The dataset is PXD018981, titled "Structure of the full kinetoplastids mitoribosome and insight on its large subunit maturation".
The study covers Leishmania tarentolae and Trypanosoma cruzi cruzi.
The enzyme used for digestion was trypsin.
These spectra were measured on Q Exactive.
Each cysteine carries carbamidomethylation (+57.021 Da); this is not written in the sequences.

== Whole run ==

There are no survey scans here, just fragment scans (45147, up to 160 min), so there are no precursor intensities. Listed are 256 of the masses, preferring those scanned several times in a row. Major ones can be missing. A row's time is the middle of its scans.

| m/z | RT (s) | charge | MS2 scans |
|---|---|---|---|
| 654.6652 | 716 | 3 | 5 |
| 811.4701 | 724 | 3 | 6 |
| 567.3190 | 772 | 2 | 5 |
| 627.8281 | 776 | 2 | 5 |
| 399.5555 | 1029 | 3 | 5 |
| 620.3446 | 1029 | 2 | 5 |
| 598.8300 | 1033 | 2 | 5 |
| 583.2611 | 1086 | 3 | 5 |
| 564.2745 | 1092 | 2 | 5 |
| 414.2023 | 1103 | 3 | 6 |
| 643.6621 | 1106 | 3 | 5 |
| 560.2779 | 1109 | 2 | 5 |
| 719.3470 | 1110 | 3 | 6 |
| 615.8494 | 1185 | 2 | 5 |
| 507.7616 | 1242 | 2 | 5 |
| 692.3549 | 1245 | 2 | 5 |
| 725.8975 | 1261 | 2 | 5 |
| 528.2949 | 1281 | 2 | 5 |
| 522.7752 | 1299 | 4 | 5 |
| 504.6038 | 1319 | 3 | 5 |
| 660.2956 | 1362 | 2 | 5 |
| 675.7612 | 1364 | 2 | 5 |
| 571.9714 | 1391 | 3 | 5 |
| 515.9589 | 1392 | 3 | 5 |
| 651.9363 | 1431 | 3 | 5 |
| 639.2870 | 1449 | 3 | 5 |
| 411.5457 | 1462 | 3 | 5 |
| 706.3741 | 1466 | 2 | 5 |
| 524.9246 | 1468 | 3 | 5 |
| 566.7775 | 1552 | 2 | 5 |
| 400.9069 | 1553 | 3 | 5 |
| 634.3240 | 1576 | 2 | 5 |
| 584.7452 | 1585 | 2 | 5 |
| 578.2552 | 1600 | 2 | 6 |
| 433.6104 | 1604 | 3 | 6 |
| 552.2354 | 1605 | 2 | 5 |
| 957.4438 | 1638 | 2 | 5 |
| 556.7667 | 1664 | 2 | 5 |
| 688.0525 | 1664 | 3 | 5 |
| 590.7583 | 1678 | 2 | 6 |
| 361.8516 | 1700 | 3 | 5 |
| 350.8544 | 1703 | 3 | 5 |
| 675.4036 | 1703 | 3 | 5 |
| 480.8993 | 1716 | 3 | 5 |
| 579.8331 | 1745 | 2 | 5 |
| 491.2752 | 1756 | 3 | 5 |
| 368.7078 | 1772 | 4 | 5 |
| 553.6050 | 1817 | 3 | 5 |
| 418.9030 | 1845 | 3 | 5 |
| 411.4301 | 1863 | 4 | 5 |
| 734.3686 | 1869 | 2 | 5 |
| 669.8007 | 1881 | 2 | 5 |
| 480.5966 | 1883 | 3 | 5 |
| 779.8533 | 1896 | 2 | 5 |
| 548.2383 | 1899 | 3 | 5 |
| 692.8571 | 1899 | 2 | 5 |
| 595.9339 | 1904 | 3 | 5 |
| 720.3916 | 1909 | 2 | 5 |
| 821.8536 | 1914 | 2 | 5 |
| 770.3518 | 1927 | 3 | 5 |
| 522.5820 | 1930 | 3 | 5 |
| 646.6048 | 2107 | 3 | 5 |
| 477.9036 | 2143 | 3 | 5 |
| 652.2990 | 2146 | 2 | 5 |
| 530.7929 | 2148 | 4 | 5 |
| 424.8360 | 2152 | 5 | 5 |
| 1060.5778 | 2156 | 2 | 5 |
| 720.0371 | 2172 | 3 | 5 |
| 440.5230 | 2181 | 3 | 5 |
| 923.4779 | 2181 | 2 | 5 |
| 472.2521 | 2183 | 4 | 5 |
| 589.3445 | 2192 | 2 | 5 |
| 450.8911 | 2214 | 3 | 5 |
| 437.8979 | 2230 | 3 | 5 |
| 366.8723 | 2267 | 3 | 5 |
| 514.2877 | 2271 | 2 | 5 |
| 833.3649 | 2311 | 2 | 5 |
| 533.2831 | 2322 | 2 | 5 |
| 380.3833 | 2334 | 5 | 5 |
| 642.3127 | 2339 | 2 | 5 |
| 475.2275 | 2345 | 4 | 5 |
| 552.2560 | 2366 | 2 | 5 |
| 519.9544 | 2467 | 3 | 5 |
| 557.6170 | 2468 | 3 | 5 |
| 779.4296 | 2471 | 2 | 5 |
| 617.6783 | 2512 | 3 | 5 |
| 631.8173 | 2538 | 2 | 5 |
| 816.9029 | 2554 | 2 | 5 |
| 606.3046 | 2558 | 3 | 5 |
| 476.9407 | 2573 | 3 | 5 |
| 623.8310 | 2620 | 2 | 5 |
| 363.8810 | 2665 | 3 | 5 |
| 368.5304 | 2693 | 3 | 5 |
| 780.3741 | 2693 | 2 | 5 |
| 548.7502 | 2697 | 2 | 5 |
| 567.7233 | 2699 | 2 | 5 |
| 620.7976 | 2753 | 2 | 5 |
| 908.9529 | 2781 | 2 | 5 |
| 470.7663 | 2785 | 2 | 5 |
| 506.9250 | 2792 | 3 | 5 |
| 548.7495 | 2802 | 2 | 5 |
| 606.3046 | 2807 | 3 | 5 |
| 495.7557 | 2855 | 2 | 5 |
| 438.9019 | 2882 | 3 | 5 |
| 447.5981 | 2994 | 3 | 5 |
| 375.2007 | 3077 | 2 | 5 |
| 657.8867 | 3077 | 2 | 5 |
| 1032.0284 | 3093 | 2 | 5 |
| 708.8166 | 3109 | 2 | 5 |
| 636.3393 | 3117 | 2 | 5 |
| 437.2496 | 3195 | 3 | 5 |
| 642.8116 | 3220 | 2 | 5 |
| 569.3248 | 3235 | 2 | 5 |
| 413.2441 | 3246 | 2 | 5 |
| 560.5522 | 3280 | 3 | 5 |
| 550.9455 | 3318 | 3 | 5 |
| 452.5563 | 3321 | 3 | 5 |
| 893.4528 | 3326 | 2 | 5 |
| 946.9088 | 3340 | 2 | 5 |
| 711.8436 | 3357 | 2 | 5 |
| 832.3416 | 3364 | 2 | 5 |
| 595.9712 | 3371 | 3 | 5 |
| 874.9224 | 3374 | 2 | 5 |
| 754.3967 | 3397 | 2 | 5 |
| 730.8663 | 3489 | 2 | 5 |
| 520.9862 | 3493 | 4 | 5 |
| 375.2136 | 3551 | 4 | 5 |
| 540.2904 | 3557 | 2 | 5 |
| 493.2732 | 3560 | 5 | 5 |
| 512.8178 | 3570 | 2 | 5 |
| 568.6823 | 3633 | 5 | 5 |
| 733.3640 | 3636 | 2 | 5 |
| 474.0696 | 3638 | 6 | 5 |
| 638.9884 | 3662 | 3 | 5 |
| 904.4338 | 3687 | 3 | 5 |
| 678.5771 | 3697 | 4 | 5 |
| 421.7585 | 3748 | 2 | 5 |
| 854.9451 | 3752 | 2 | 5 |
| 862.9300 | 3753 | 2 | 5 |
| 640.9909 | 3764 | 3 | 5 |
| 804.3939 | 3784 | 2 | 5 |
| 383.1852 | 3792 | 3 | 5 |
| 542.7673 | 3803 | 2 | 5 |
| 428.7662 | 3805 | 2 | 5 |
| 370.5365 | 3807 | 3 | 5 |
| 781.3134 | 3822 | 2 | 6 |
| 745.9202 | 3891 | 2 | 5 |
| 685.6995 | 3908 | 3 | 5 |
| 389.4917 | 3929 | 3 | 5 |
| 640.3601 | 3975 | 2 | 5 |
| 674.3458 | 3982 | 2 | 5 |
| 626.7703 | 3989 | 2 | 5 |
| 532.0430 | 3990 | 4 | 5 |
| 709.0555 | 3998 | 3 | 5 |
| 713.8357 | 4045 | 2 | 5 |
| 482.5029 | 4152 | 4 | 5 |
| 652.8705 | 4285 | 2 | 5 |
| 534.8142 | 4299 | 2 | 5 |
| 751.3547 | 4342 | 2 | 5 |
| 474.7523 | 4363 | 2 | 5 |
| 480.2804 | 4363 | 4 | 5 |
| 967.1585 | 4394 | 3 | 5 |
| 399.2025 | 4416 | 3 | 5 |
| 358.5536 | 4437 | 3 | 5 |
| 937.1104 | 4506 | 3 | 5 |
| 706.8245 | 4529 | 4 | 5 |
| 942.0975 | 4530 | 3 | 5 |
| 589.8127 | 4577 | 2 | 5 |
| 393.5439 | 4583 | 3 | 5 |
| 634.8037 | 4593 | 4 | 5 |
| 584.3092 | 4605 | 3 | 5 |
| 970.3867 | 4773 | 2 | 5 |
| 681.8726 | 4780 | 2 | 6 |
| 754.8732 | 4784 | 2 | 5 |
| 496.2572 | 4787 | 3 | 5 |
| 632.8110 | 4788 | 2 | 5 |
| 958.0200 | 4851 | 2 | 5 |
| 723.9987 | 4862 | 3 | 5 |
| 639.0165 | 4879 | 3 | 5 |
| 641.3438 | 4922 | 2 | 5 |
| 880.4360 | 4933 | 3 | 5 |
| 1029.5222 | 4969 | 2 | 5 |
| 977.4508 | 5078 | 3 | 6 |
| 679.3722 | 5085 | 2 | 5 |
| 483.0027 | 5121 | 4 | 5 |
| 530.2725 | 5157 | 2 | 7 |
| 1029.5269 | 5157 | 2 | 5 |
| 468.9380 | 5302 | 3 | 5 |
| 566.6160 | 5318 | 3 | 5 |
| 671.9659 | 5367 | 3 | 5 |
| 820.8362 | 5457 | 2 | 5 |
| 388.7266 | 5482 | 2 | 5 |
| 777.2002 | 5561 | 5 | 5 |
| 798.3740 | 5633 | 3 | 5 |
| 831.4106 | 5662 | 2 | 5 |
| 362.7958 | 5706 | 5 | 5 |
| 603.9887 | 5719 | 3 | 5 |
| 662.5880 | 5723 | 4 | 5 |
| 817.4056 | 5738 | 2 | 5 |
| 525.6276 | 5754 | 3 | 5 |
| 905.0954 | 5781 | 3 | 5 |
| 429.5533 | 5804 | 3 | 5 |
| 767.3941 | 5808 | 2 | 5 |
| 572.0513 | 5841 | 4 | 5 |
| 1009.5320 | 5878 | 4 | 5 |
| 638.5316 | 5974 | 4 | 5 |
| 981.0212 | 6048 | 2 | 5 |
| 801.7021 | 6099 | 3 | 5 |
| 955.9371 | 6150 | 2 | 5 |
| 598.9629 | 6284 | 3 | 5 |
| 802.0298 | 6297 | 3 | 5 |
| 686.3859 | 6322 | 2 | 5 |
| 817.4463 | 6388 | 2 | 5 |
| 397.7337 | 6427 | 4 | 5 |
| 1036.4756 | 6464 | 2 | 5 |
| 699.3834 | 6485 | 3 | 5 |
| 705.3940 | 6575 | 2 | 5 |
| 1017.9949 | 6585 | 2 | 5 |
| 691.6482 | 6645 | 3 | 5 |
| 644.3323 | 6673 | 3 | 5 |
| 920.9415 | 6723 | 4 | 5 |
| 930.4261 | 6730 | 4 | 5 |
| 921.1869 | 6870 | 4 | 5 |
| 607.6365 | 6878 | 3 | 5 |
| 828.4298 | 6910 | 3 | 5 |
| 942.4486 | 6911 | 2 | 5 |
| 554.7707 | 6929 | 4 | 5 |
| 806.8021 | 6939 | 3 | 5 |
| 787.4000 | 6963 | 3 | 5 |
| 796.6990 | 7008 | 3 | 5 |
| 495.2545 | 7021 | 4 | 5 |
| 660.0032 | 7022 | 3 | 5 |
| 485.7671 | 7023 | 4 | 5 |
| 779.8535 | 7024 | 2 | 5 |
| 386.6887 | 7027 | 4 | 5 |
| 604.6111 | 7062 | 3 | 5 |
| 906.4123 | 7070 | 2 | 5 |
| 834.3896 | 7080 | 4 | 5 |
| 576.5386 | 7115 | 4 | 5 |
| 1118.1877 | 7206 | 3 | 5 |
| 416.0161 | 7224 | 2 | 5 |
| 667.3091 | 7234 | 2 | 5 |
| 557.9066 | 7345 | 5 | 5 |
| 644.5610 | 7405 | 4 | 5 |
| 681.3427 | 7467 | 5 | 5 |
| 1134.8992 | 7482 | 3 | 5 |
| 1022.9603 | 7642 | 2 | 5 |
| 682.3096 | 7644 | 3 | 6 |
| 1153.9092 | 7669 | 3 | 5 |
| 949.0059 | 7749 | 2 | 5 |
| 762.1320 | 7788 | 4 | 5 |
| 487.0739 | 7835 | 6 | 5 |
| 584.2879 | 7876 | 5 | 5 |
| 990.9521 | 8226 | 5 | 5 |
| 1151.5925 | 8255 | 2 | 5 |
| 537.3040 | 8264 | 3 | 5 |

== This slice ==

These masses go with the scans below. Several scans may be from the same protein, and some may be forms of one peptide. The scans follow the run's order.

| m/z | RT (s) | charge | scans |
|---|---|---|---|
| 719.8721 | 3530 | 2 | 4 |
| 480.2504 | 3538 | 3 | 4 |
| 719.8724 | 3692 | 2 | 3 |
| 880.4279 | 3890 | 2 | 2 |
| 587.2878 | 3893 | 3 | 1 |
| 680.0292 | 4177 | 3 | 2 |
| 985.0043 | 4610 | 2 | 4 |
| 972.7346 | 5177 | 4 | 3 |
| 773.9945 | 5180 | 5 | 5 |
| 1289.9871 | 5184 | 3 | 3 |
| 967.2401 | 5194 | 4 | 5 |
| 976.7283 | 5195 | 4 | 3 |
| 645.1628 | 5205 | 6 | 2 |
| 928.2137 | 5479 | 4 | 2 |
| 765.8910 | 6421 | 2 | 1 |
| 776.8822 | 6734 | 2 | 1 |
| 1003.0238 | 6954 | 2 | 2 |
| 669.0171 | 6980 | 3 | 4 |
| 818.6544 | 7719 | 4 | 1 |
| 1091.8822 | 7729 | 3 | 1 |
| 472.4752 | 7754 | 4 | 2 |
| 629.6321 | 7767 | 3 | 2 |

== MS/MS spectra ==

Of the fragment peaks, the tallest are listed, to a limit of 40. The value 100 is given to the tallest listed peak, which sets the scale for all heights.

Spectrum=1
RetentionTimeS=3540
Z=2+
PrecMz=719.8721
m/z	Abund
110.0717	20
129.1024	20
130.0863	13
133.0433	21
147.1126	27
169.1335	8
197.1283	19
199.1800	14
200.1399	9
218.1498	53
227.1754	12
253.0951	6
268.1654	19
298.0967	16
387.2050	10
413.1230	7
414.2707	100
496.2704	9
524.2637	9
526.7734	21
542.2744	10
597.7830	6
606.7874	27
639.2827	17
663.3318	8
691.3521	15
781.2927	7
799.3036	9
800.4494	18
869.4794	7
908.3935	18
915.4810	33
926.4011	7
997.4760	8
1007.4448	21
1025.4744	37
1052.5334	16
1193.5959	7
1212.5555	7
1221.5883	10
Top candidate: ILCHN(+0.98)GETVPVAK
Certainty: 0.99
Interpreted peaks:
110.07 immonium H
129.10 y1-H2O+
130.09 y1-NH3+
133.04 immonium C(cam)
147.11 y1+
169.13 int. VP-CO
197.13 int. VP
199.18 a2+
200.14 y2-H2O+
218.15 y2+
227.18 b2+
253.10 int. HN(+0.98)
268.17 int. PVA
298.10 int. CH
387.21 b3+
413.12 int. CHN(+0.98)
414.27 y4+
496.27 a4+
524.26 b4+
526.77 y10++
597.78 y11-H2O++
606.79 y11++
663.33 y12++
800.45 y8+
908.39 b8-H2O+
915.48 y9+
926.40 b8+
997.48 a9+
1025.47 b9+
1052.53 y10+
1193.60 a11+
1212.56 y11+
1221.59 b11+

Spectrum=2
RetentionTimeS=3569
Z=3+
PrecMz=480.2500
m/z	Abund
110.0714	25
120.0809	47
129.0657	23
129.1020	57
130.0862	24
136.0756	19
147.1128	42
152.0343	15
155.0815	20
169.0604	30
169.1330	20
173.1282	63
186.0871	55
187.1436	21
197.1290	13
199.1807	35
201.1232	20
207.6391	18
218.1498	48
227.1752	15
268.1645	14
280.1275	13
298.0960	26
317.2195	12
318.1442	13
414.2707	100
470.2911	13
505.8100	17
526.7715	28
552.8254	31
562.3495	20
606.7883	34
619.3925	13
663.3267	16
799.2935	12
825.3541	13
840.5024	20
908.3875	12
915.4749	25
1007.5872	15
The same neutral mass as scan 1, in a different charge state and at about the same time. Shared peaks include that scan's b2+, y1+, y2+, y4+, y9+, y10++, y11++ and y12++.
Top candidate: ILCHN(+0.98)GETVPVAK
Certainty: 0.95
Interpreted peaks:
110.07 immonium H
129.10 y1-H2O+
130.09 y1-NH3+
147.11 y1+
169.13 int. VP-CO
197.13 int. VP
199.18 a2+
201.12 y2-NH3+
207.64 y4++
218.15 y2+
227.18 b2+
268.16 int. PVA
298.10 int. CH
317.22 y3+
414.27 y4+
526.77 y10++
606.79 y11++
663.33 y12++
825.35 b7+
908.39 b8-H2O+
915.47 y9+

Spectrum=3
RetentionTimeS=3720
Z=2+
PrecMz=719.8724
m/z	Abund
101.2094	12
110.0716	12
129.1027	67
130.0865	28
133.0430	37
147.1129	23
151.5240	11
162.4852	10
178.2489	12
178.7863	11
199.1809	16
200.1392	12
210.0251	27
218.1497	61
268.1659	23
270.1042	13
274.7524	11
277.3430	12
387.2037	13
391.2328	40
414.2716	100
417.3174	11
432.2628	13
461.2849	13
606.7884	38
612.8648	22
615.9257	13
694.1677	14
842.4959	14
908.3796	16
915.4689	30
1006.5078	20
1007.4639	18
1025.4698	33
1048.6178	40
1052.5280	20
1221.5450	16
The same precursor as scan 1, but 3 min later. Recurring here: that scan's b3+, b9+, y1+, y2+, y4+, y9+, y10+ and y11++.
Top candidate: ILCHN(+0.98)GETVPVAK
Certainty: 0.85
Interpreted peaks:
110.07 immonium H
129.10 y1-H2O+
130.09 y1-NH3+
133.04 immonium C(cam)
147.11 y1+
199.18 a2+
200.14 y2-H2O+
218.15 y2+
268.17 int. PVA
387.20 b3+
414.27 y4+
606.79 y11++
908.38 b8-H2O+
915.47 y9+
1007.46 b9-H2O+
1025.47 b9+
1052.53 y10+

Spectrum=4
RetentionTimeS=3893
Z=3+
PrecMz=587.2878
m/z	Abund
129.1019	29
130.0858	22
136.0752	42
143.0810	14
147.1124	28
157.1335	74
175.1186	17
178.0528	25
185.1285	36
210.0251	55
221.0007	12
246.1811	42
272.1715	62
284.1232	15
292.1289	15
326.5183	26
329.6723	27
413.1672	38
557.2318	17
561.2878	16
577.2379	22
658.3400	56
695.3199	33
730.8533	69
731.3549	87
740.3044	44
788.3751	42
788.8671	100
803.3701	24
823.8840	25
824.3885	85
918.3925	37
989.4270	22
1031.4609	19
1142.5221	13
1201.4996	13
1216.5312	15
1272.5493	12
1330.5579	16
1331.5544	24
Top candidate: IADYRPEGEAPGEEVK
Certainty: 0.50
Other candidates: LADYRPEGEAPGEEVK (prob. 0.50)
The sequence fits with Ile and with Leu.
Interpreted peaks (best match):
129.10 y1-H2O+
130.09 y1-NH3+
136.08 immonium Y
147.11 y1+
157.13 a2+
185.13 b2+
246.18 y2+
284.12 int. PEG
329.67 y6++
413.17 int. PEGE
561.29 y5+
658.34 y6+
730.85 y13++
731.35 y13++ 13C
788.38 y14++
823.88 y15++

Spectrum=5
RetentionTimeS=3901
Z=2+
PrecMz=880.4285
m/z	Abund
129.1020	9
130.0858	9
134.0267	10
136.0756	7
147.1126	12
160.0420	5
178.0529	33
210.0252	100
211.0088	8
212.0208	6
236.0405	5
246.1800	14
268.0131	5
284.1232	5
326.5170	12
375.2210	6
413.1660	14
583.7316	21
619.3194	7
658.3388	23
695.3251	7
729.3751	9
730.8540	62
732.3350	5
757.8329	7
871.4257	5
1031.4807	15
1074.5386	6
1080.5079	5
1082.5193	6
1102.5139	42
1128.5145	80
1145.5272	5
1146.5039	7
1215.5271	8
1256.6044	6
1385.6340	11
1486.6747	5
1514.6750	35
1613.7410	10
Top candidate: IADYRPEGEAPGEEVK
Certainty: 0.50
Other candidates: LADYRPEGEAPGEEVK (prob. 0.50)
The sequence fits with Ile and with Leu.
Interpreted peaks (best match):
129.10 y1-H2O+
130.09 y1-NH3+
136.08 immonium Y
147.11 y1+
246.18 y2+
284.12 int. PEG
375.22 y3+
413.17 int. PEGE
619.32 b5+
658.34 y6+
729.38 y7+
730.85 y13++
757.83 b14++
871.43 precursor-H2O++
1031.48 b9+
1102.51 b10+
1385.63 b13+
1486.67 a14+
1514.68 b14+
1613.74 b15+

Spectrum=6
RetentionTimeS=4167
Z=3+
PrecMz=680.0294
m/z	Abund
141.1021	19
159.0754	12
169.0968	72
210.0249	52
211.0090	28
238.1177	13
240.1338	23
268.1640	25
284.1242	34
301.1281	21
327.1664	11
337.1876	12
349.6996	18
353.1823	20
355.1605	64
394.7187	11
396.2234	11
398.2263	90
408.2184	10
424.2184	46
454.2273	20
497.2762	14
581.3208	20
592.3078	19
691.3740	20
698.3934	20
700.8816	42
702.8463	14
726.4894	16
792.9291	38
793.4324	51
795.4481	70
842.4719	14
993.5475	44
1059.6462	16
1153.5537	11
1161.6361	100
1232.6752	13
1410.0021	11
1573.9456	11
Top candidate: DAPAVPSPAAPAPTPPPSGGKR
Certainty: 0.90
Interpreted peaks:
141.10 int. AP-CO
159.08 a2+
169.10 int. AP
240.13 int. APA
268.16 int. PAV
284.12 b3+
327.17 a4+
337.19 int. PAAP
349.70 y7++
353.18 int. PSPA
355.16 b4+
398.23 y8++
424.22 int. PSPAA
454.23 b5+
497.28 y10++
581.32 y12++
698.39 y7+
700.88 y15++
792.93 y17++
793.43 y17++ 13C
795.45 y8+
842.47 y18++
993.55 y10+
1161.64 y12+
1232.68 y13+

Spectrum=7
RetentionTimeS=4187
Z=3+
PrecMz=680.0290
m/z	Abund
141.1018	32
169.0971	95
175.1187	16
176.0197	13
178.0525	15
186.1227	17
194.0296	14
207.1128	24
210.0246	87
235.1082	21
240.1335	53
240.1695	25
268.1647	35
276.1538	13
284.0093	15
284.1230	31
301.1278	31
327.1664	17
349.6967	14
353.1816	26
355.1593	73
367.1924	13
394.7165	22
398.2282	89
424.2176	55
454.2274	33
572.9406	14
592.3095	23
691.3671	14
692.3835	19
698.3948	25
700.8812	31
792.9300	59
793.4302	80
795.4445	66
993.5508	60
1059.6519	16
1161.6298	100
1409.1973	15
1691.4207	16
Same precursor as scan 6 and at about the same time. Recurring here: that scan's y7+, y7++, y8+, y8++, y10+, y12+, y15++ and y17++.
Top candidate: DAPAVPSPAAPAPTPPPSGGKR
Certainty: 0.90
Interpreted peaks:
141.10 int. AP-CO
169.10 int. AP
175.12 y1+
186.12 int. GK
240.13 int. APA
268.16 int. PAV
284.12 b3+
327.17 a4+
349.70 y7++
353.18 int. PSPA
355.16 b4+
398.23 y8++
424.22 int. PSPAA
454.23 b5+
692.38 y15-NH3++
698.39 y7+
700.88 y15++
792.93 y17++
793.43 y17++ 13C
795.44 y8+
993.55 y10+
1161.63 y12+

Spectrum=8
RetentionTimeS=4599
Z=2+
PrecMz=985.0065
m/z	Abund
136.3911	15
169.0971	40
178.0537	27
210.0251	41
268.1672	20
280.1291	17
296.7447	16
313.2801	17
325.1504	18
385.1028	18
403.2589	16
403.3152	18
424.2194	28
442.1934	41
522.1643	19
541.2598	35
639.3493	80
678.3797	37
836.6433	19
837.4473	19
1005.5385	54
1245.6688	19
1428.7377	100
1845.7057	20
Top candidate: SDAPAVPSPAAPAPTPPPSGGK
Certainty: 0.60
Interpreted peaks:
169.10 int. AP
268.17 int. PAV
424.22 int. PSPAA
442.19 b5+
541.26 b6+
639.35 y7+
837.45 y9+
1005.54 y11+
1428.74 y16+

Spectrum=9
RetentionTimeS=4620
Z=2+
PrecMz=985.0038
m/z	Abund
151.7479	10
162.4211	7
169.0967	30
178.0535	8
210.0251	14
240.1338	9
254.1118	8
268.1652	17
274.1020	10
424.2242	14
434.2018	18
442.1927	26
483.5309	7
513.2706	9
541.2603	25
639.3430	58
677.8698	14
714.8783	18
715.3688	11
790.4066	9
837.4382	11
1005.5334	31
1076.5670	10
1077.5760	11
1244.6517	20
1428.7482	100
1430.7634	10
Top candidate: SDAPAVPSPAAPAPTPPPSGGK
Certainty: 0.90
Interpreted peaks:
169.10 int. AP
240.13 int. APA
268.17 int. PAV
274.10 b3+
442.19 b5+
541.26 b6+
639.34 y7+
714.88 y16++
837.44 y9+
1005.53 y11+
1076.57 y12+
1077.58 y12+ 13C
1244.65 y14+
1428.75 y16+

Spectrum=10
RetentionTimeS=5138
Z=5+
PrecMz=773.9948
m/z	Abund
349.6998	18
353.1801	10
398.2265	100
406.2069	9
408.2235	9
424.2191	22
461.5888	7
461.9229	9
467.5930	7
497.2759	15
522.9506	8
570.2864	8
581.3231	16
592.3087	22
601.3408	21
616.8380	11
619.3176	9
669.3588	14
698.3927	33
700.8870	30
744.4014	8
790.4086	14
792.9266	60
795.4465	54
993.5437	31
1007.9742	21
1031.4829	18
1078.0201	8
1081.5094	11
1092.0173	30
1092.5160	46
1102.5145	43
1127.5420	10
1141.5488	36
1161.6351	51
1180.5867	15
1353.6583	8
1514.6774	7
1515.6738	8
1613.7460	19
Compared with scan 6, this peptide measures about 1827.87 Da heavier. The peaks in common include scan 6's y8+, y8++, y10+, y10++, y12+, y12++, y15++ and y17++.
Top candidate: LADYRPEGEAPGEEVKSDAPAVPSPAAPAPTPPPSGGKR
Certainty: 0.90
Interpreted peaks:
349.70 y7++
353.18 int. PSPA
398.23 y8++
408.22 int. PAAPA
424.22 int. PSPAA
467.59 y15+++
497.28 y10++
581.32 y12++
601.34 y6+
616.84 y13++
619.32 b5+
698.39 y7+
700.89 y15++
744.40 y16++
792.93 y17++
795.45 y8+
993.54 y10+
1007.97 b19++
1031.48 b9+
1092.02 b21++
1092.52 b21++ 13C
1102.51 b10+
1141.55 b22++
1161.64 y12+
1514.68 b14+
1515.67 b14+ 13C
1613.75 b15+

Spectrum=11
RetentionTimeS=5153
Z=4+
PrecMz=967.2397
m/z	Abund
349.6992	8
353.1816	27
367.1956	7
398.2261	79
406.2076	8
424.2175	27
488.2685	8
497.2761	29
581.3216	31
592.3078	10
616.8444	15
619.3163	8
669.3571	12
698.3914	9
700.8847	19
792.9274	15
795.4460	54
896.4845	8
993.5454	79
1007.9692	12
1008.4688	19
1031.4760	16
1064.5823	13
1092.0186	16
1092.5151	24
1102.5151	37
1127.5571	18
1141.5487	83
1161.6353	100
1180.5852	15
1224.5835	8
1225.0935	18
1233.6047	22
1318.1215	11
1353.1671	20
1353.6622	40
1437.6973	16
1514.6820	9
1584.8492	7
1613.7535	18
The same neutral mass as scan 10, in a different charge state and at about the same time. Recurring here: that scan's y8++, y10+, y10++, y12+, y12++, y13++, y15++ and y17++.
Top candidate: LADYRPEGEAPGEEVKSDAPAVPSPAAPAPTPPPSGGKR
Certainty: 0.90
Interpreted peaks:
349.70 y7++
353.18 int. PSPA
367.20 int. PAPT
398.23 y8++
424.22 int. PSPAA
488.27 y10-H2O++
497.28 y10++
581.32 y12++
616.84 y13++
619.32 b5+
698.39 y7+
700.88 y15++
792.93 y17++
795.45 y8+
993.55 y10+
1007.97 b19++
1008.47 b19++ 13C
1031.48 b9+
1064.58 y11+
1092.02 b21++
1092.52 b21++ 13C
1102.52 b10+
1141.55 b22++
1161.64 y12+
1224.58 b24-H2O++
1225.09 b24-H2O++ 13C
1514.68 b14+
1584.85 y17+
1613.75 b15+

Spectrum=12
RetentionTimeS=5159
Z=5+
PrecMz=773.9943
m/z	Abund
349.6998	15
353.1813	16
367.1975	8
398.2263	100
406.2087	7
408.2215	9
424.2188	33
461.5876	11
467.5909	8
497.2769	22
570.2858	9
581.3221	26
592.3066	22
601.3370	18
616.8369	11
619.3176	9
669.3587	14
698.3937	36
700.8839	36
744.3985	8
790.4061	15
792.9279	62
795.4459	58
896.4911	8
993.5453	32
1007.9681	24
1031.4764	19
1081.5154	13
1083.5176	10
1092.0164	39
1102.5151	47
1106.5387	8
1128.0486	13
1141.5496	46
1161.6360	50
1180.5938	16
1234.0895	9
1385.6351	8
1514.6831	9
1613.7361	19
Same precursor as scan 10 and at about the same time. The peaks in common include that scan's y10++, y12+, y12++, y13++, y15++, y15+++, y16++ and y17++.
Top candidate: LADYRPEGEAPGEEVKSDAPAVPSPAAPAPTPPPSGGKR
Certainty: 0.90
Interpreted peaks:
349.70 y7++
353.18 int. PSPA
367.20 int. PAPT
398.23 y8++
408.22 int. PAAPA
424.22 int. PSPAA
467.59 y15+++
497.28 y10++
581.32 y12++
601.34 y6+
616.84 y13++
619.32 b5+
698.39 y7+
700.88 y15++
744.40 y16++
792.93 y17++
795.45 y8+
896.49 y9+
993.55 y10+
1007.97 b19++
1031.48 b9+
1092.02 b21++
1102.52 b10+
1141.55 b22++
1161.64 y12+
1385.64 b13+
1514.68 b14+
1613.74 b15+

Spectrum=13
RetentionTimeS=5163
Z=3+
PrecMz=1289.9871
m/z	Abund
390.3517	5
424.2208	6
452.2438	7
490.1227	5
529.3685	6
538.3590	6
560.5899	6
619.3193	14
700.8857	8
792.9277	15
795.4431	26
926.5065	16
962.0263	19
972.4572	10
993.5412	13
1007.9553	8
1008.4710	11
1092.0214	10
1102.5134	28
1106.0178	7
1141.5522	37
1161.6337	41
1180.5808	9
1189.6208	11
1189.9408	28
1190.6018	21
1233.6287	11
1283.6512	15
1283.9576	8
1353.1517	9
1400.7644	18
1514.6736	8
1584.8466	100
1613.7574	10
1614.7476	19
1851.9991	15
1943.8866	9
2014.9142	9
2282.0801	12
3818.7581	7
Top candidate: LADYRPEGEAPGEEVKSDAPAVPSPAAPAPTPPPSGGKR selected as M+2
Certainty: 0.90
Interpreted peaks:
424.22 int. PSPAA
619.32 b5+
700.89 y15++
792.93 y17++
795.44 y8+
926.51 y20++
962.03 y21++
972.46 b18++
993.54 y10+
1007.96 b19++
1092.02 b21++
1102.51 b10+
1141.55 b22++
1161.63 y12+
1283.65 precursor-NH3+++
1353.15 b27++
1400.76 y15+
1514.67 b14+
1584.85 y17+
1613.76 b15+
1614.75 b15+ 13C
1852.00 y20+
1943.89 b18+
2014.91 b19+
2282.08 b22+

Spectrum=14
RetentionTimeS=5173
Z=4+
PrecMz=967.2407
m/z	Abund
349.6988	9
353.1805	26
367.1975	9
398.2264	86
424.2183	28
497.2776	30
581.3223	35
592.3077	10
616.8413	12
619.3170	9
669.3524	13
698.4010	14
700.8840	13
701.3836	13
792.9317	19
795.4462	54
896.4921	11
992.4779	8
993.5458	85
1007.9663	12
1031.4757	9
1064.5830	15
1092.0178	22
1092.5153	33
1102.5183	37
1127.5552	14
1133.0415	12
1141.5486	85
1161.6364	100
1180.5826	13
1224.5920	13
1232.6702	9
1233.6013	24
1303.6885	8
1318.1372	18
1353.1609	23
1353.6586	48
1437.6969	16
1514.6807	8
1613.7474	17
Same neutral mass as scan 12, in a different charge state and at about the same time. Shared peaks include that scan's y9+, y10+, y10++, y12+, y12++, y13++, y15++ and y17++.
Top candidate: LADYRPEGEAPGEEVKSDAPAVPSPAAPAPTPPPSGGKR
Certainty: 0.90
Interpreted peaks:
349.70 y7++
353.18 int. PSPA
367.20 int. PAPT
398.23 y8++
424.22 int. PSPAA
497.28 y10++
581.32 y12++
616.84 y13++
619.32 b5+
698.40 y7+
700.88 y15++
701.38 y15++ 13C
792.93 y17++
795.45 y8+
896.49 y9+
993.55 y10+
1007.97 b19++
1031.48 b9+
1064.58 y11+
1092.02 b21++
1092.52 b21++ 13C
1102.52 b10+
1133.04 b22-NH3++
1141.55 b22++
1161.64 y12+
1224.59 b24-H2O++
1232.67 y13+
1233.60 b24++
1353.16 b27++
1353.66 b27++ 13C
1514.68 b14+
1613.75 b15+

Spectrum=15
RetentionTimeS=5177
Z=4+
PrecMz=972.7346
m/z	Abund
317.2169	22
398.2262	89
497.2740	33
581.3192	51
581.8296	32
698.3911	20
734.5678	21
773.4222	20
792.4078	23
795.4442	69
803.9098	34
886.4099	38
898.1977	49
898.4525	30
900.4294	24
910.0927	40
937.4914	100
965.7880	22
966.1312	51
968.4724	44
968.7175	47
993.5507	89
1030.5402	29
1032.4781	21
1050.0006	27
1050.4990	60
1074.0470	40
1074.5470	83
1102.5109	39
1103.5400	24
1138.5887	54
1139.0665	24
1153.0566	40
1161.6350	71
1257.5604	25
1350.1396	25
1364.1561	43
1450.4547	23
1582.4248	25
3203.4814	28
Top candidate: no reliable match

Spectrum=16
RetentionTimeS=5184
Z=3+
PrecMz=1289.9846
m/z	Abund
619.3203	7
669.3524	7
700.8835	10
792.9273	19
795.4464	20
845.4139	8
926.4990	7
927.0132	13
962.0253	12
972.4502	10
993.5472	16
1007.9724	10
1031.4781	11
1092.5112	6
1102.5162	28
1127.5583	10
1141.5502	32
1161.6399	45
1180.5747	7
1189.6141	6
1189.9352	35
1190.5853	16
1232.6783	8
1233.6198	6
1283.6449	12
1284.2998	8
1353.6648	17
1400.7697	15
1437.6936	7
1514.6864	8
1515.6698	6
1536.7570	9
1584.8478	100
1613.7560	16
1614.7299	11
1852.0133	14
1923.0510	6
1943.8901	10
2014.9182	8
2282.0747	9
Top candidate: LADYRPEGEAPGEEVKSDAPAVPSPAAPAPTPPPSGGKR selected as M+2
Certainty: 0.90
Interpreted peaks:
619.32 b5+
700.88 y15++
792.93 y17++
795.45 y8+
845.41 b7+
926.50 y20++
962.03 y21++
972.45 b18++
993.55 y10+
1007.97 b19++
1031.48 b9+
1102.52 b10+
1141.55 b22++
1161.64 y12+
1232.68 y13+
1283.64 precursor-NH3+++
1400.77 y15+
1514.69 b14+
1584.85 y17+
1613.76 b15+
1852.01 y20+
1923.05 y21+
1943.89 b18+
2014.92 b19+
2282.07 b22+

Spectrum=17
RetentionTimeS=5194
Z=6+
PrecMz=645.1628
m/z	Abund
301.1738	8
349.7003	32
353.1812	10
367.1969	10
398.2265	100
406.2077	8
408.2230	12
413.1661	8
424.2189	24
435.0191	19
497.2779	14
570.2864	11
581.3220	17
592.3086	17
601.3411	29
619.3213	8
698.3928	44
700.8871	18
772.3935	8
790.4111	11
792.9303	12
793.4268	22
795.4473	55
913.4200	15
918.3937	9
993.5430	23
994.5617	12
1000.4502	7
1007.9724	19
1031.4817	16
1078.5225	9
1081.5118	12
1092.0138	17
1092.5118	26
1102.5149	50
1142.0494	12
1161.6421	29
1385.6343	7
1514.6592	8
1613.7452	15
The same neutral mass as scan 14, in a different charge state and at about the same time. Shared peaks include that scan's y8+, y8++, y10+, y10++, y12+, y12++, y15++ and y17++.
Top candidate: LADYRPEGEAPGEEVKSDAPAVPSPAAPAPTPPPSGGKR
Certainty: 0.90
Interpreted peaks:
301.17 y6++
349.70 y7++
353.18 int. PSPA
367.20 int. PAPT
398.23 y8++
408.22 int. PAAPA
413.17 int. PEGE
424.22 int. PSPAA
497.28 y10++
581.32 y12++
601.34 y6+
619.32 b5+
698.39 y7+
700.89 y15++
792.93 y17++
793.43 y17++ 13C
795.45 y8+
993.54 y10+
1007.97 b19++
1031.48 b9+
1092.01 b21++
1092.51 b21++ 13C
1102.51 b10+
1161.64 y12+
1385.63 b13+
1514.66 b14+
1613.75 b15+

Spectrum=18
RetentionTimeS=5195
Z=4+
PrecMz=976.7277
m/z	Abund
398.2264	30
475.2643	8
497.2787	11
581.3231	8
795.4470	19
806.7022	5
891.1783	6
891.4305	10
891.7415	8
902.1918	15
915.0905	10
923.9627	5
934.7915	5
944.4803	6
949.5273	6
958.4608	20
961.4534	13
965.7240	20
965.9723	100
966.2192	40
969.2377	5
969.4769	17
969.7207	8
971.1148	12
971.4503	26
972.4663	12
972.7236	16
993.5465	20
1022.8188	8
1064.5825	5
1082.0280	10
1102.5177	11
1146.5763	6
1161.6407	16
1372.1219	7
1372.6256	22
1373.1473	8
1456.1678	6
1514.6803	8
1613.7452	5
Top candidate: LADYRPEGEAPGEEVKSDAPAVPSPAAPAPTPPPSGGKR plus a calcium ion in place of two protons (+37.947 Da), site not determined
Certainty: 0.40
Interpreted peaks:
398.23 y8++
497.28 y10++
581.32 y12++
795.45 y8+
915.09 b27+++
934.79 y29+++
958.46 y30+++
971.11 b29+++
971.45 b29+++ 13C
972.47 precursor-NH3++++
972.72 precursor-NH3++++ 13C
993.55 y10+
1064.58 y11+
1082.03 y23++
1102.52 b10+
1161.64 y12+
1372.12 b27++
1372.63 b27++ 13C
1456.17 b29++
1514.68 b14+
1613.75 b15+

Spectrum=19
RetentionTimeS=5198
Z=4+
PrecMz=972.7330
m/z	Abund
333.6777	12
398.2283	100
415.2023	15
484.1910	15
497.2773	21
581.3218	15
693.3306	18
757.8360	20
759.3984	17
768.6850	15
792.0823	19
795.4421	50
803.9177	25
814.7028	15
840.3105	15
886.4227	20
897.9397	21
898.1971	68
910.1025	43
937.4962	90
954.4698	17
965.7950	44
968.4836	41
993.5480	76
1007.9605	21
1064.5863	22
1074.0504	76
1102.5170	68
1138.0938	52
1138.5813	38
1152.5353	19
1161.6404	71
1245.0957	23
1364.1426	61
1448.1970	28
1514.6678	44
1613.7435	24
Top candidate: unidentified

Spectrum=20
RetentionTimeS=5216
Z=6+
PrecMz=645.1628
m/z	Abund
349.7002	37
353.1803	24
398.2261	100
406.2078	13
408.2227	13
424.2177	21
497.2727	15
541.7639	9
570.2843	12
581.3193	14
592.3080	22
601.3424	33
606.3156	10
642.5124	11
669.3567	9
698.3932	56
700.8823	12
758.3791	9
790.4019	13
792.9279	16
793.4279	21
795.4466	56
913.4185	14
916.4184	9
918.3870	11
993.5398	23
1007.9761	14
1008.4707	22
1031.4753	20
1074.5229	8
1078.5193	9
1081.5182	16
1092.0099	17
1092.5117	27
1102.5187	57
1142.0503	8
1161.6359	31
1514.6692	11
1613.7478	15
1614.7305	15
The same precursor as scan 17 and at about the same time. Recurring here: scan 17's y8+, y8++, y10+, y10++, y12+, y12++, y15++ and y17++.
Top candidate: LADYRPEGEAPGEEVKSDAPAVPSPAAPAPTPPPSGGKR
Certainty: 0.90
Interpreted peaks:
349.70 y7++
353.18 int. PSPA
398.23 y8++
408.22 int. PAAPA
424.22 int. PSPAA
497.27 y10++
581.32 y12++
601.34 y6+
698.39 y7+
700.88 y15++
792.93 y17++
793.43 y17++ 13C
795.45 y8+
993.54 y10+
1007.98 b19++
1008.47 b19++ 13C
1031.48 b9+
1074.52 a10+
1092.01 b21++
1092.51 b21++ 13C
1102.52 b10+
1161.64 y12+
1514.67 b14+
1613.75 b15+

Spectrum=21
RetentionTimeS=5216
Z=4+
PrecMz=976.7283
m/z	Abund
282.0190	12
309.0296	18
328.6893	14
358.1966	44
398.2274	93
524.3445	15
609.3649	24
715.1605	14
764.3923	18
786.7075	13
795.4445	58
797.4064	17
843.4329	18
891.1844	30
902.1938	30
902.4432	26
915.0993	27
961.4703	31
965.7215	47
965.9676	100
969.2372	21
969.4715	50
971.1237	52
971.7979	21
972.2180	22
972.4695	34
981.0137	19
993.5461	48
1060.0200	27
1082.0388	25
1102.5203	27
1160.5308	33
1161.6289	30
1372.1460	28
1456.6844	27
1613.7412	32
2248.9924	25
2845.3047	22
Top candidate: LADYRPEGEAPGEEVKSDAPAVPSPAAPAPTPPPSGGKR with a potassium ion in place of a proton (+37.956 Da) (unlocalised)
Certainty: 0.40
Interpreted peaks:
398.23 y8++
764.39 y24+++
795.44 y8+
797.41 y25+++
902.44 b8+
915.10 b27+++
971.12 b29+++
972.22 precursor-H2O++++
972.47 precursor-NH3++++
993.55 y10+
1082.04 y23++
1102.52 b10+
1160.53 b22++
1161.63 y12+
1372.15 b27++
1613.74 b15+

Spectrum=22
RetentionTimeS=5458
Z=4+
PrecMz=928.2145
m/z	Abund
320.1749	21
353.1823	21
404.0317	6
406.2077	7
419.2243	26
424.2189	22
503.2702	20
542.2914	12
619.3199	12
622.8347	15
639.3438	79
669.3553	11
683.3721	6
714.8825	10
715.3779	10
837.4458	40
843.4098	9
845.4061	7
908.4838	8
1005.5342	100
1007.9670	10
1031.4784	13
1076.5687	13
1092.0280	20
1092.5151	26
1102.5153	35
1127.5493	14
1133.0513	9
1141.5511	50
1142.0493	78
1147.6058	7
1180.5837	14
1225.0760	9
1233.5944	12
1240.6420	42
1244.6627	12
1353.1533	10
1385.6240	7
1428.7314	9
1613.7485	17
Compared with scan 11, this peptide measures about 156.10 Da lighter. Recurring here: scan 11's b5+, b9+, b10+, b15+, b19++, b21++ and b22++. Moved by the same mass, divided by the ion's charge: that scan's y7+ to 542.29 (y6+ here), y8+ to 639.34 (y7+ here), y8++ to 320.17 (y7++ here), y10+ to 837.45 (y9+ here), y10++ to 419.22 (y9++ here).
Top candidate: LADYRPEGEAPGEEVKSDAPAVPSPAAPAPTPPPSGGK
Certainty: 0.90
Interpreted peaks:
320.17 y7++
353.18 int. PSPA
419.22 y9++
424.22 int. PSPAA
503.27 y11++
542.29 y6+
619.32 b5+
622.83 y14++
639.34 y7+
714.88 y16++
715.38 y16++ 13C
837.45 y9+
845.41 b7+
908.48 y10+
1005.53 y11+
1007.97 b19++
1031.48 b9+
1076.57 y12+
1092.03 b21++
1102.52 b10+
1133.05 b22-NH3++
1141.55 b22++
1142.05 b22++ 13C
1147.61 y13+
1225.08 b24-NH3++
1233.59 b24++
1244.66 y14+
1353.15 b27++
1385.62 b13+
1428.73 y16+
1613.75 b15+

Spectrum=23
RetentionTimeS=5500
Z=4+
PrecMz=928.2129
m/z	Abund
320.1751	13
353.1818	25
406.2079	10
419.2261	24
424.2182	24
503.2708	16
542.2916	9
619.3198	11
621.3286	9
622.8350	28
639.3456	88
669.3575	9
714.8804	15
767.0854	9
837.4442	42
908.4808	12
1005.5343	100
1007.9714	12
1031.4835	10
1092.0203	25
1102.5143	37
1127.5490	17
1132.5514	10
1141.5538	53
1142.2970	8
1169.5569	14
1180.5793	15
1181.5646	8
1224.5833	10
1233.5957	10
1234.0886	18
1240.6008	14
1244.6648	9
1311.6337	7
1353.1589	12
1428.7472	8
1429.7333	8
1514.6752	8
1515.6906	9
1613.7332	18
Same precursor as scan 22. Shared peaks include scan 22's y9++, y10+, y11+, y11++, y14+, y14++, y16+ and y16++.
Top candidate: LADYRPEGEAPGEEVKSDAPAVPSPAAPAPTPPPSGGK
Certainty: 0.90
Interpreted peaks:
320.18 y7++
353.18 int. PSPA
419.23 y9++
424.22 int. PSPAA
503.27 y11++
542.29 y6+
619.32 b5+
621.33 y7-H2O+
622.84 y14++
639.35 y7+
714.88 y16++
837.44 y9+
908.48 y10+
1005.53 y11+
1007.97 b19++
1031.48 b9+
1092.02 b21++
1102.51 b10+
1132.55 b22-H2O++
1141.55 b22++
1169.56 b36+++
1181.56 b11-H2O+
1224.58 b24-H2O++
1233.60 b24++
1234.09 b24++ 13C
1244.66 y14+
1353.16 b27++
1428.75 y16+
1514.68 b14+
1515.69 b14+ 13C
1613.73 b15+

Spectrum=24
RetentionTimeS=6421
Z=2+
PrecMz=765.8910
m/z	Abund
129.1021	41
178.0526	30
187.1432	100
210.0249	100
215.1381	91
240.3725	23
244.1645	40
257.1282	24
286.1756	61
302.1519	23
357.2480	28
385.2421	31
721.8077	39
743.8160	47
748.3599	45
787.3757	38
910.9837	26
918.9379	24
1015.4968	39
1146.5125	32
Top candidate: TIAVMVEDEADIPK
Certainty: 0.99
Interpreted peaks:
129.10 y1-H2O+
187.14 a2+
215.14 b2+
244.16 y2+
286.18 b3+
302.15 int. AVM
357.25 y3+
385.24 b4+
787.38 y7+
1015.50 y9+

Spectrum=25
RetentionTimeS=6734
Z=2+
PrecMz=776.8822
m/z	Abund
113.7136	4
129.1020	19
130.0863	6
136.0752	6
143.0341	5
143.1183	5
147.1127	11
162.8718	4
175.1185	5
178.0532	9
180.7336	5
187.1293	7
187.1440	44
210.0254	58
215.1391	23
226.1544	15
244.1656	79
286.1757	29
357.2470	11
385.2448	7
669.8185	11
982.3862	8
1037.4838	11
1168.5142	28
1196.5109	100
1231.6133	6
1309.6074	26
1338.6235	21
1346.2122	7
Relative to scan 24, this peptide measures about 21.98 Da heavier. Recurring here: scan 24's b2+, b3+, b4+, y2+ and y3+. Shifted by that mass: that scan's y9+ to 1037.48.
Top candidate: TIAVMVEDEADIPK with a sodium ion in place of a proton (+21.982 Da) (unlocalised)
Certainty: 0.90
Interpreted peaks:
129.10 y1-H2O+
130.09 y1-NH3+
147.11 y1+
187.14 a2+
215.14 b2+
226.15 y2-H2O+
244.17 y2+
286.18 b3+
357.25 y3+
385.24 b4+
669.82 y12++
1037.48 y9+
1168.51 y10+
1196.51 b11+
1309.61 b12+
1338.62 y12+

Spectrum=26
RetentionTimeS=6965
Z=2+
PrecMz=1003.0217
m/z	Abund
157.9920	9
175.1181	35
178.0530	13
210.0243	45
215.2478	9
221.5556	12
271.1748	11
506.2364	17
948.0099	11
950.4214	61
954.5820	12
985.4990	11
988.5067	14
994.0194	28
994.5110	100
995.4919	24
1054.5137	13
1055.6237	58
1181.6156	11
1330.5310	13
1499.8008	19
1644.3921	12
Top candidate: RYGESLEDTIAASGPAVLR
Certainty: 0.60
Interpreted peaks:
175.12 y1+
271.17 y2-NH3+
506.24 b4+
950.42 b8+
954.58 y10+
994.02 precursor-H2O++
994.51 precursor-NH3++
1055.62 y11+
1499.80 y15+

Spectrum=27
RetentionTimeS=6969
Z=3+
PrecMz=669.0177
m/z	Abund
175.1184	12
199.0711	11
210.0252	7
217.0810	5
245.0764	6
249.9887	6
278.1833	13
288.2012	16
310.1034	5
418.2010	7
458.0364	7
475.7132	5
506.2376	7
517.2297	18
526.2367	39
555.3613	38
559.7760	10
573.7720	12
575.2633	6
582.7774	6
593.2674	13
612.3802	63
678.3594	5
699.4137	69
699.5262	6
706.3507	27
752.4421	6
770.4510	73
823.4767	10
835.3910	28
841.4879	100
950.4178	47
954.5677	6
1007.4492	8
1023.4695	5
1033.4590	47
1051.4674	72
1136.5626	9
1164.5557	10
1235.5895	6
Top candidate: RYGESLEDTIAASGPAVLR
Certainty: 0.99
Interpreted peaks:
175.12 y1+
199.07 int. ES-H2O
217.08 int. ES
245.08 int. ED
278.18 y5++
288.20 y2+
418.20 b7++
475.71 b8++
506.24 b4+
517.23 b9-H2O++
526.24 b9++
555.36 y5+
573.77 b10-H2O++
575.26 b5-H2O+
582.78 b10++
593.27 b5+
612.38 y6+
678.36 a6+
699.41 y7+
706.35 b6+
752.44 y8-H2O+
770.45 y8+
823.48 y9-H2O+
835.39 b7+
841.49 y9+
950.42 b8+
954.57 y10+
1023.47 a9+
1033.46 b9-H2O+
1051.47 b9+
1136.56 a10+
1164.56 b10+
1235.59 b11+

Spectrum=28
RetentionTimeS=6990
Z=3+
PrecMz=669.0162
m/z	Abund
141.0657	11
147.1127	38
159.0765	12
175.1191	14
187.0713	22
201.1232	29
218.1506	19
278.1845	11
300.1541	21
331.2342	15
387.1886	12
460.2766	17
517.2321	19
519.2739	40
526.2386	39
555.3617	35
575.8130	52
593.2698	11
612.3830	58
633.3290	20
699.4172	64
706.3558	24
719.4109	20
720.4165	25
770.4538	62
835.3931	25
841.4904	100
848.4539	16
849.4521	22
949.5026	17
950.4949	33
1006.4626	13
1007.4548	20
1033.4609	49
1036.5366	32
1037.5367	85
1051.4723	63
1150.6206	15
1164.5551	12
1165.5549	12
Same precursor as scan 27 and at about the same time. Recurring here: that scan's b10+, y1+, y5+, y5++, y6+, y7+, y8+ and y9+.
Top candidate: RYGESLEDTIAASGPAVLR
Certainty: 0.99
Interpreted peaks:
141.07 int. AS-H2O
159.08 int. AS
175.12 y1+
187.07 int. GE
201.12 int. SL
278.18 y5++
387.19 int. GESL
517.23 b9-H2O++
526.24 b9++
555.36 y5+
593.27 b5+
612.38 y6+
699.42 y7+
706.36 b6+
770.45 y8+
835.39 b7+
841.49 y9+
1033.46 b9-H2O+
1051.47 b9+
1164.56 b10+
1165.55 b10+ 13C

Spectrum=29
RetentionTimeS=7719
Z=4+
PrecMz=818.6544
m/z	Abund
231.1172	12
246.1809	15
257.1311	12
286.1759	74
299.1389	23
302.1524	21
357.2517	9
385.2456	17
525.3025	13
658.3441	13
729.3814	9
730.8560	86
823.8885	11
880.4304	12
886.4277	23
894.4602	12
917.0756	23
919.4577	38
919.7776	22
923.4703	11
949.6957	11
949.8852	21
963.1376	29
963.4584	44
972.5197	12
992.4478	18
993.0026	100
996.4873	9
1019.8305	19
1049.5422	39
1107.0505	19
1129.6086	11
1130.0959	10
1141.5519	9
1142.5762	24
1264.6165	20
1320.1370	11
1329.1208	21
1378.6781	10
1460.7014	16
Top candidate: TIAVMVEDEADIPKIADYRPEGEAPGEEVK
Certainty: 0.50
Other candidates: TIAVMVEDEADIPKLADYRPEGEAPGEEVK (prob. 0.50)
The sequence fits with Ile and with Leu.
Interpreted peaks (best match):
231.12 int. VM
246.18 y2+
286.18 b3+
302.15 int. AVM
357.25 a4+
385.25 b4+
525.30 int. PKIAD
658.34 y6+
729.38 y7+
730.86 y13++
823.89 y15++
880.43 y16++
886.43 y24+++
919.46 y25+++
923.47 b26+++
963.14 y26+++
993.00 y18++
1019.83 y28+++
1049.54 y19++
1107.05 y20++
1141.55 y11+
1142.58 y21++
1264.62 y23++
1320.14 y24-H2O++
1329.12 y24++
1378.68 y25++
1460.70 y13+

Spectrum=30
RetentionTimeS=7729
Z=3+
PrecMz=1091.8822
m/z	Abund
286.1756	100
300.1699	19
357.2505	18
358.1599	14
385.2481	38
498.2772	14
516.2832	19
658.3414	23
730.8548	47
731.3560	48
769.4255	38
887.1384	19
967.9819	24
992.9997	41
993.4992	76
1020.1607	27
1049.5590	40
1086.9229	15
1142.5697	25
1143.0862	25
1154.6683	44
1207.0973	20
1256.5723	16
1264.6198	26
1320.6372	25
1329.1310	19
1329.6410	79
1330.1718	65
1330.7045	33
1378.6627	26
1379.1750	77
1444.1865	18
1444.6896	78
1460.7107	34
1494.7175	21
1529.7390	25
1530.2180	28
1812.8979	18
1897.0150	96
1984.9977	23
Top candidate: TIAVMVEDEADIPKIADYRPEGEAPGEEVK selected as M+2
Certainty: 0.45
Other candidates: TIAVMVEDEADIPKLADYRPEGEAPGEEVK selected as M+2 (prob. 0.45)
The sequence fits with Ile and with Leu.
Interpreted peaks (best match):
286.18 b3+
357.25 a4+
358.16 int. EEV
385.25 b4+
498.28 b5-H2O+
516.28 b5+
658.34 y6+
730.85 y13++
731.36 y13++ 13C
993.00 y18++
993.50 y18++ 13C
1049.56 y19++
1142.57 y21++
1207.10 y22++
1264.62 y23++
1320.64 y24-NH3++
1329.13 y24++
1329.64 y24++ 13C
1378.66 y25++
1379.18 y25++ 13C
1444.19 y26++
1444.69 y26++ 13C
1460.71 y13+
1985.00 y18+

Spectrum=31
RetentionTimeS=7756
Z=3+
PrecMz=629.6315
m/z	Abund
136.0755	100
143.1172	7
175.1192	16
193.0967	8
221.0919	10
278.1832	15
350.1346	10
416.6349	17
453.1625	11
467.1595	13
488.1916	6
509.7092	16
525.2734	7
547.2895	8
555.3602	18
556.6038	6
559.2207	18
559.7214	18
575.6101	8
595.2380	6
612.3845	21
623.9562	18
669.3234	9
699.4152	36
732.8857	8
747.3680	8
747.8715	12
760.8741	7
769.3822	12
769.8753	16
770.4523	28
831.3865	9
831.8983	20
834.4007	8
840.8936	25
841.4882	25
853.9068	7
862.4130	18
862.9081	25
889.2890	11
Compared with scan 28, this peptide measures about 118.15 Da lighter. The peaks in common include scan 28's y1+, y5+, y5++, y6+, y7+, y8+ and y9+.
Top candidate: YGESLEDTIAASGPAVLR with a calcium ion in place of two protons (+37.947 Da) (unlocalised)
Certainty: 0.90
Interpreted peaks:
136.08 immonium Y
175.12 y1+
193.10 a2+
221.09 b2+
278.18 y5++
350.13 b3+
555.36 y5+
612.38 y6+
623.96 precursor-NH3+++
669.32 y13++
699.42 y7+
760.87 y15-NH3++
769.38 y15++
770.45 y8+
841.49 y9+
853.91 y17-NH3++
862.41 y17++
862.91 y17++ 13C

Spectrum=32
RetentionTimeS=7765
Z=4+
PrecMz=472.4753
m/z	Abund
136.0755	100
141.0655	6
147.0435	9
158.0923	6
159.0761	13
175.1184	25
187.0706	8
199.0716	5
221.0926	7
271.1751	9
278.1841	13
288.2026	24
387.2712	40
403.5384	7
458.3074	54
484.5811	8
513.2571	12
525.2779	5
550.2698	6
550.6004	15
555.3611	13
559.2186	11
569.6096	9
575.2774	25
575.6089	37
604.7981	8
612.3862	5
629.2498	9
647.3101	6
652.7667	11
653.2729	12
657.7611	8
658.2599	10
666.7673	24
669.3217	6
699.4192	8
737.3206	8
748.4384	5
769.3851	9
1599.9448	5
Same neutral mass as scan 31, in a different charge state and at about the same time. A modification may sit on another residue here, which would move the fragments between the two sites. Shared peaks include that scan's b2+, y1+, y5+, y5++, y6+, y7+, y13++ and y15++.
Top candidate: YGESLEDTIAASGPAVLR with a calcium ion in place of two protons (+37.947 Da) (unlocalised)
Certainty: 0.90
Interpreted peaks:
136.08 immonium Y
141.07 int. AS-H2O
158.09 y1-NH3+
159.08 int. AS
175.12 y1+
187.07 int. GE
221.09 b2+
271.18 y2-NH3+
278.18 y5++
288.20 y2+
387.27 y3+
458.31 y4+
555.36 y5+
604.80 y12++
612.39 y6+
669.32 y13++
699.42 y7+
769.39 y15++

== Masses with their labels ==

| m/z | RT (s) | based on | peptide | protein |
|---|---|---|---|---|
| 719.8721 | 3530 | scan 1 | ILCHN(+0.98)GETVPVAK | Dihydrolipoamide acetyltransferase (A0A7J6XTZ5) |
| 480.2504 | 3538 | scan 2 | ILCHN(+0.98)GETVPVAK | Dihydrolipoamide acetyltransferase (A0A7J6XTZ5) |
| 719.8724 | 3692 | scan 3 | ILCHN(+0.98)GETVPVAK | Dihydrolipoamide acetyltransferase (A0A7J6XTZ5) |
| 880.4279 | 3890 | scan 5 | IADYRPEGEAPGEEVK (I or L uncertain) | Dihydrolipoamide acetyltransferase (A0A7J6XTZ5) |
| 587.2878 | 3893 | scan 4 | IADYRPEGEAPGEEVK (I or L uncertain) | Dihydrolipoamide acetyltransferase (A0A7J6XTZ5) |
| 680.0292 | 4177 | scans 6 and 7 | DAPAVPSPAAPAPTPPPSGGKR | Dihydrolipoamide acetyltransferase (A0A7J6XTZ5) |
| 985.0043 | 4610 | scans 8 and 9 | SDAPAVPSPAAPAPTPPPSGGK | Dihydrolipoamide acetyltransferase (A0A7J6XTZ5) |
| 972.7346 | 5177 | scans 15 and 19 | unknown | - |
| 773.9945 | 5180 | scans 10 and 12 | LADYRPEGEAPGEEVKSDAPAVPSPAAPAPTPPPSGGKR | Dihydrolipoamide acetyltransferase (A0A7J6XTZ5) |
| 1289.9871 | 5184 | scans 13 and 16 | LADYRPEGEAPGEEVKSDAPAVPSPAAPAPTPPPSGGKR selected as M+2 | Dihydrolipoamide acetyltransferase (A0A7J6XTZ5) |
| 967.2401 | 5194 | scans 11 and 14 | LADYRPEGEAPGEEVKSDAPAVPSPAAPAPTPPPSGGKR | Dihydrolipoamide acetyltransferase (A0A7J6XTZ5) |
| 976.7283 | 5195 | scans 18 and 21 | LADYRPEGEAPGEEVKSDAPAVPSPAAPAPTPPPSGGKR plus a potassium ion in place of a proton (+37.956 Da), site not determined (only a guess) | Dihydrolipoamide acetyltransferase (A0A7J6XTZ5), if the peptide is right |
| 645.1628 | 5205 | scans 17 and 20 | LADYRPEGEAPGEEVKSDAPAVPSPAAPAPTPPPSGGKR | Dihydrolipoamide acetyltransferase (A0A7J6XTZ5) |
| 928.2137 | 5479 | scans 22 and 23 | LADYRPEGEAPGEEVKSDAPAVPSPAAPAPTPPPSGGK | Dihydrolipoamide acetyltransferase (A0A7J6XTZ5) |
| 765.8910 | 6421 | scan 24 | TIAVMVEDEADIPK | Dihydrolipoamide acetyltransferase (A0A7J6XTZ5) |
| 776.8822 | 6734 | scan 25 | TIAVMVEDEADIPK with a sodium ion in place of a proton (+21.982 Da) (unlocalised) | Dihydrolipoamide acetyltransferase (A0A7J6XTZ5) |
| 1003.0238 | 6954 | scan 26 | RYGESLEDTIAASGPAVLR (uncertain) | Dihydrolipoamide acetyltransferase (A0A7J6XTZ5), if the peptide is right |
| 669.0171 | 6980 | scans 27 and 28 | RYGESLEDTIAASGPAVLR | Dihydrolipoamide acetyltransferase (A0A7J6XTZ5) |
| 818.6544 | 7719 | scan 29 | TIAVMVEDEADIPKIADYRPEGEAPGEEVK (I or L uncertain) | Dihydrolipoamide acetyltransferase (A0A7J6XTZ5) |
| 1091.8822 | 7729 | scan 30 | TIAVMVEDEADIPKIADYRPEGEAPGEEVK selected as M+2 (I or L uncertain) | Dihydrolipoamide acetyltransferase (A0A7J6XTZ5) |
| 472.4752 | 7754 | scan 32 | YGESLEDTIAASGPAVLR with a calcium ion in place of two protons (+37.947 Da) (unlocalised) | Dihydrolipoamide acetyltransferase (A0A7J6XTZ5) |
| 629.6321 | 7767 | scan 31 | YGESLEDTIAASGPAVLR + a calcium ion in place of two protons (+37.947 Da) (site open) | Dihydrolipoamide acetyltransferase (A0A7J6XTZ5) |

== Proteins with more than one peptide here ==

- Scans 1, 2, 3, 4, 5, 6, 7, 9, 10, 11, 12, 13, 14, 16, 17, 20, 22, 23, 24, 25, 27, 28, 29, 30, 31 and 32: 10 peptides of Dihydrolipoamide acetyltransferase (ECC02_009508, A0A7J6XTZ5, Trypanosoma cruzi). These scans cover residues 69-152 of its 269 residues. Scans 8, 18, 21 and 26 may belong here too.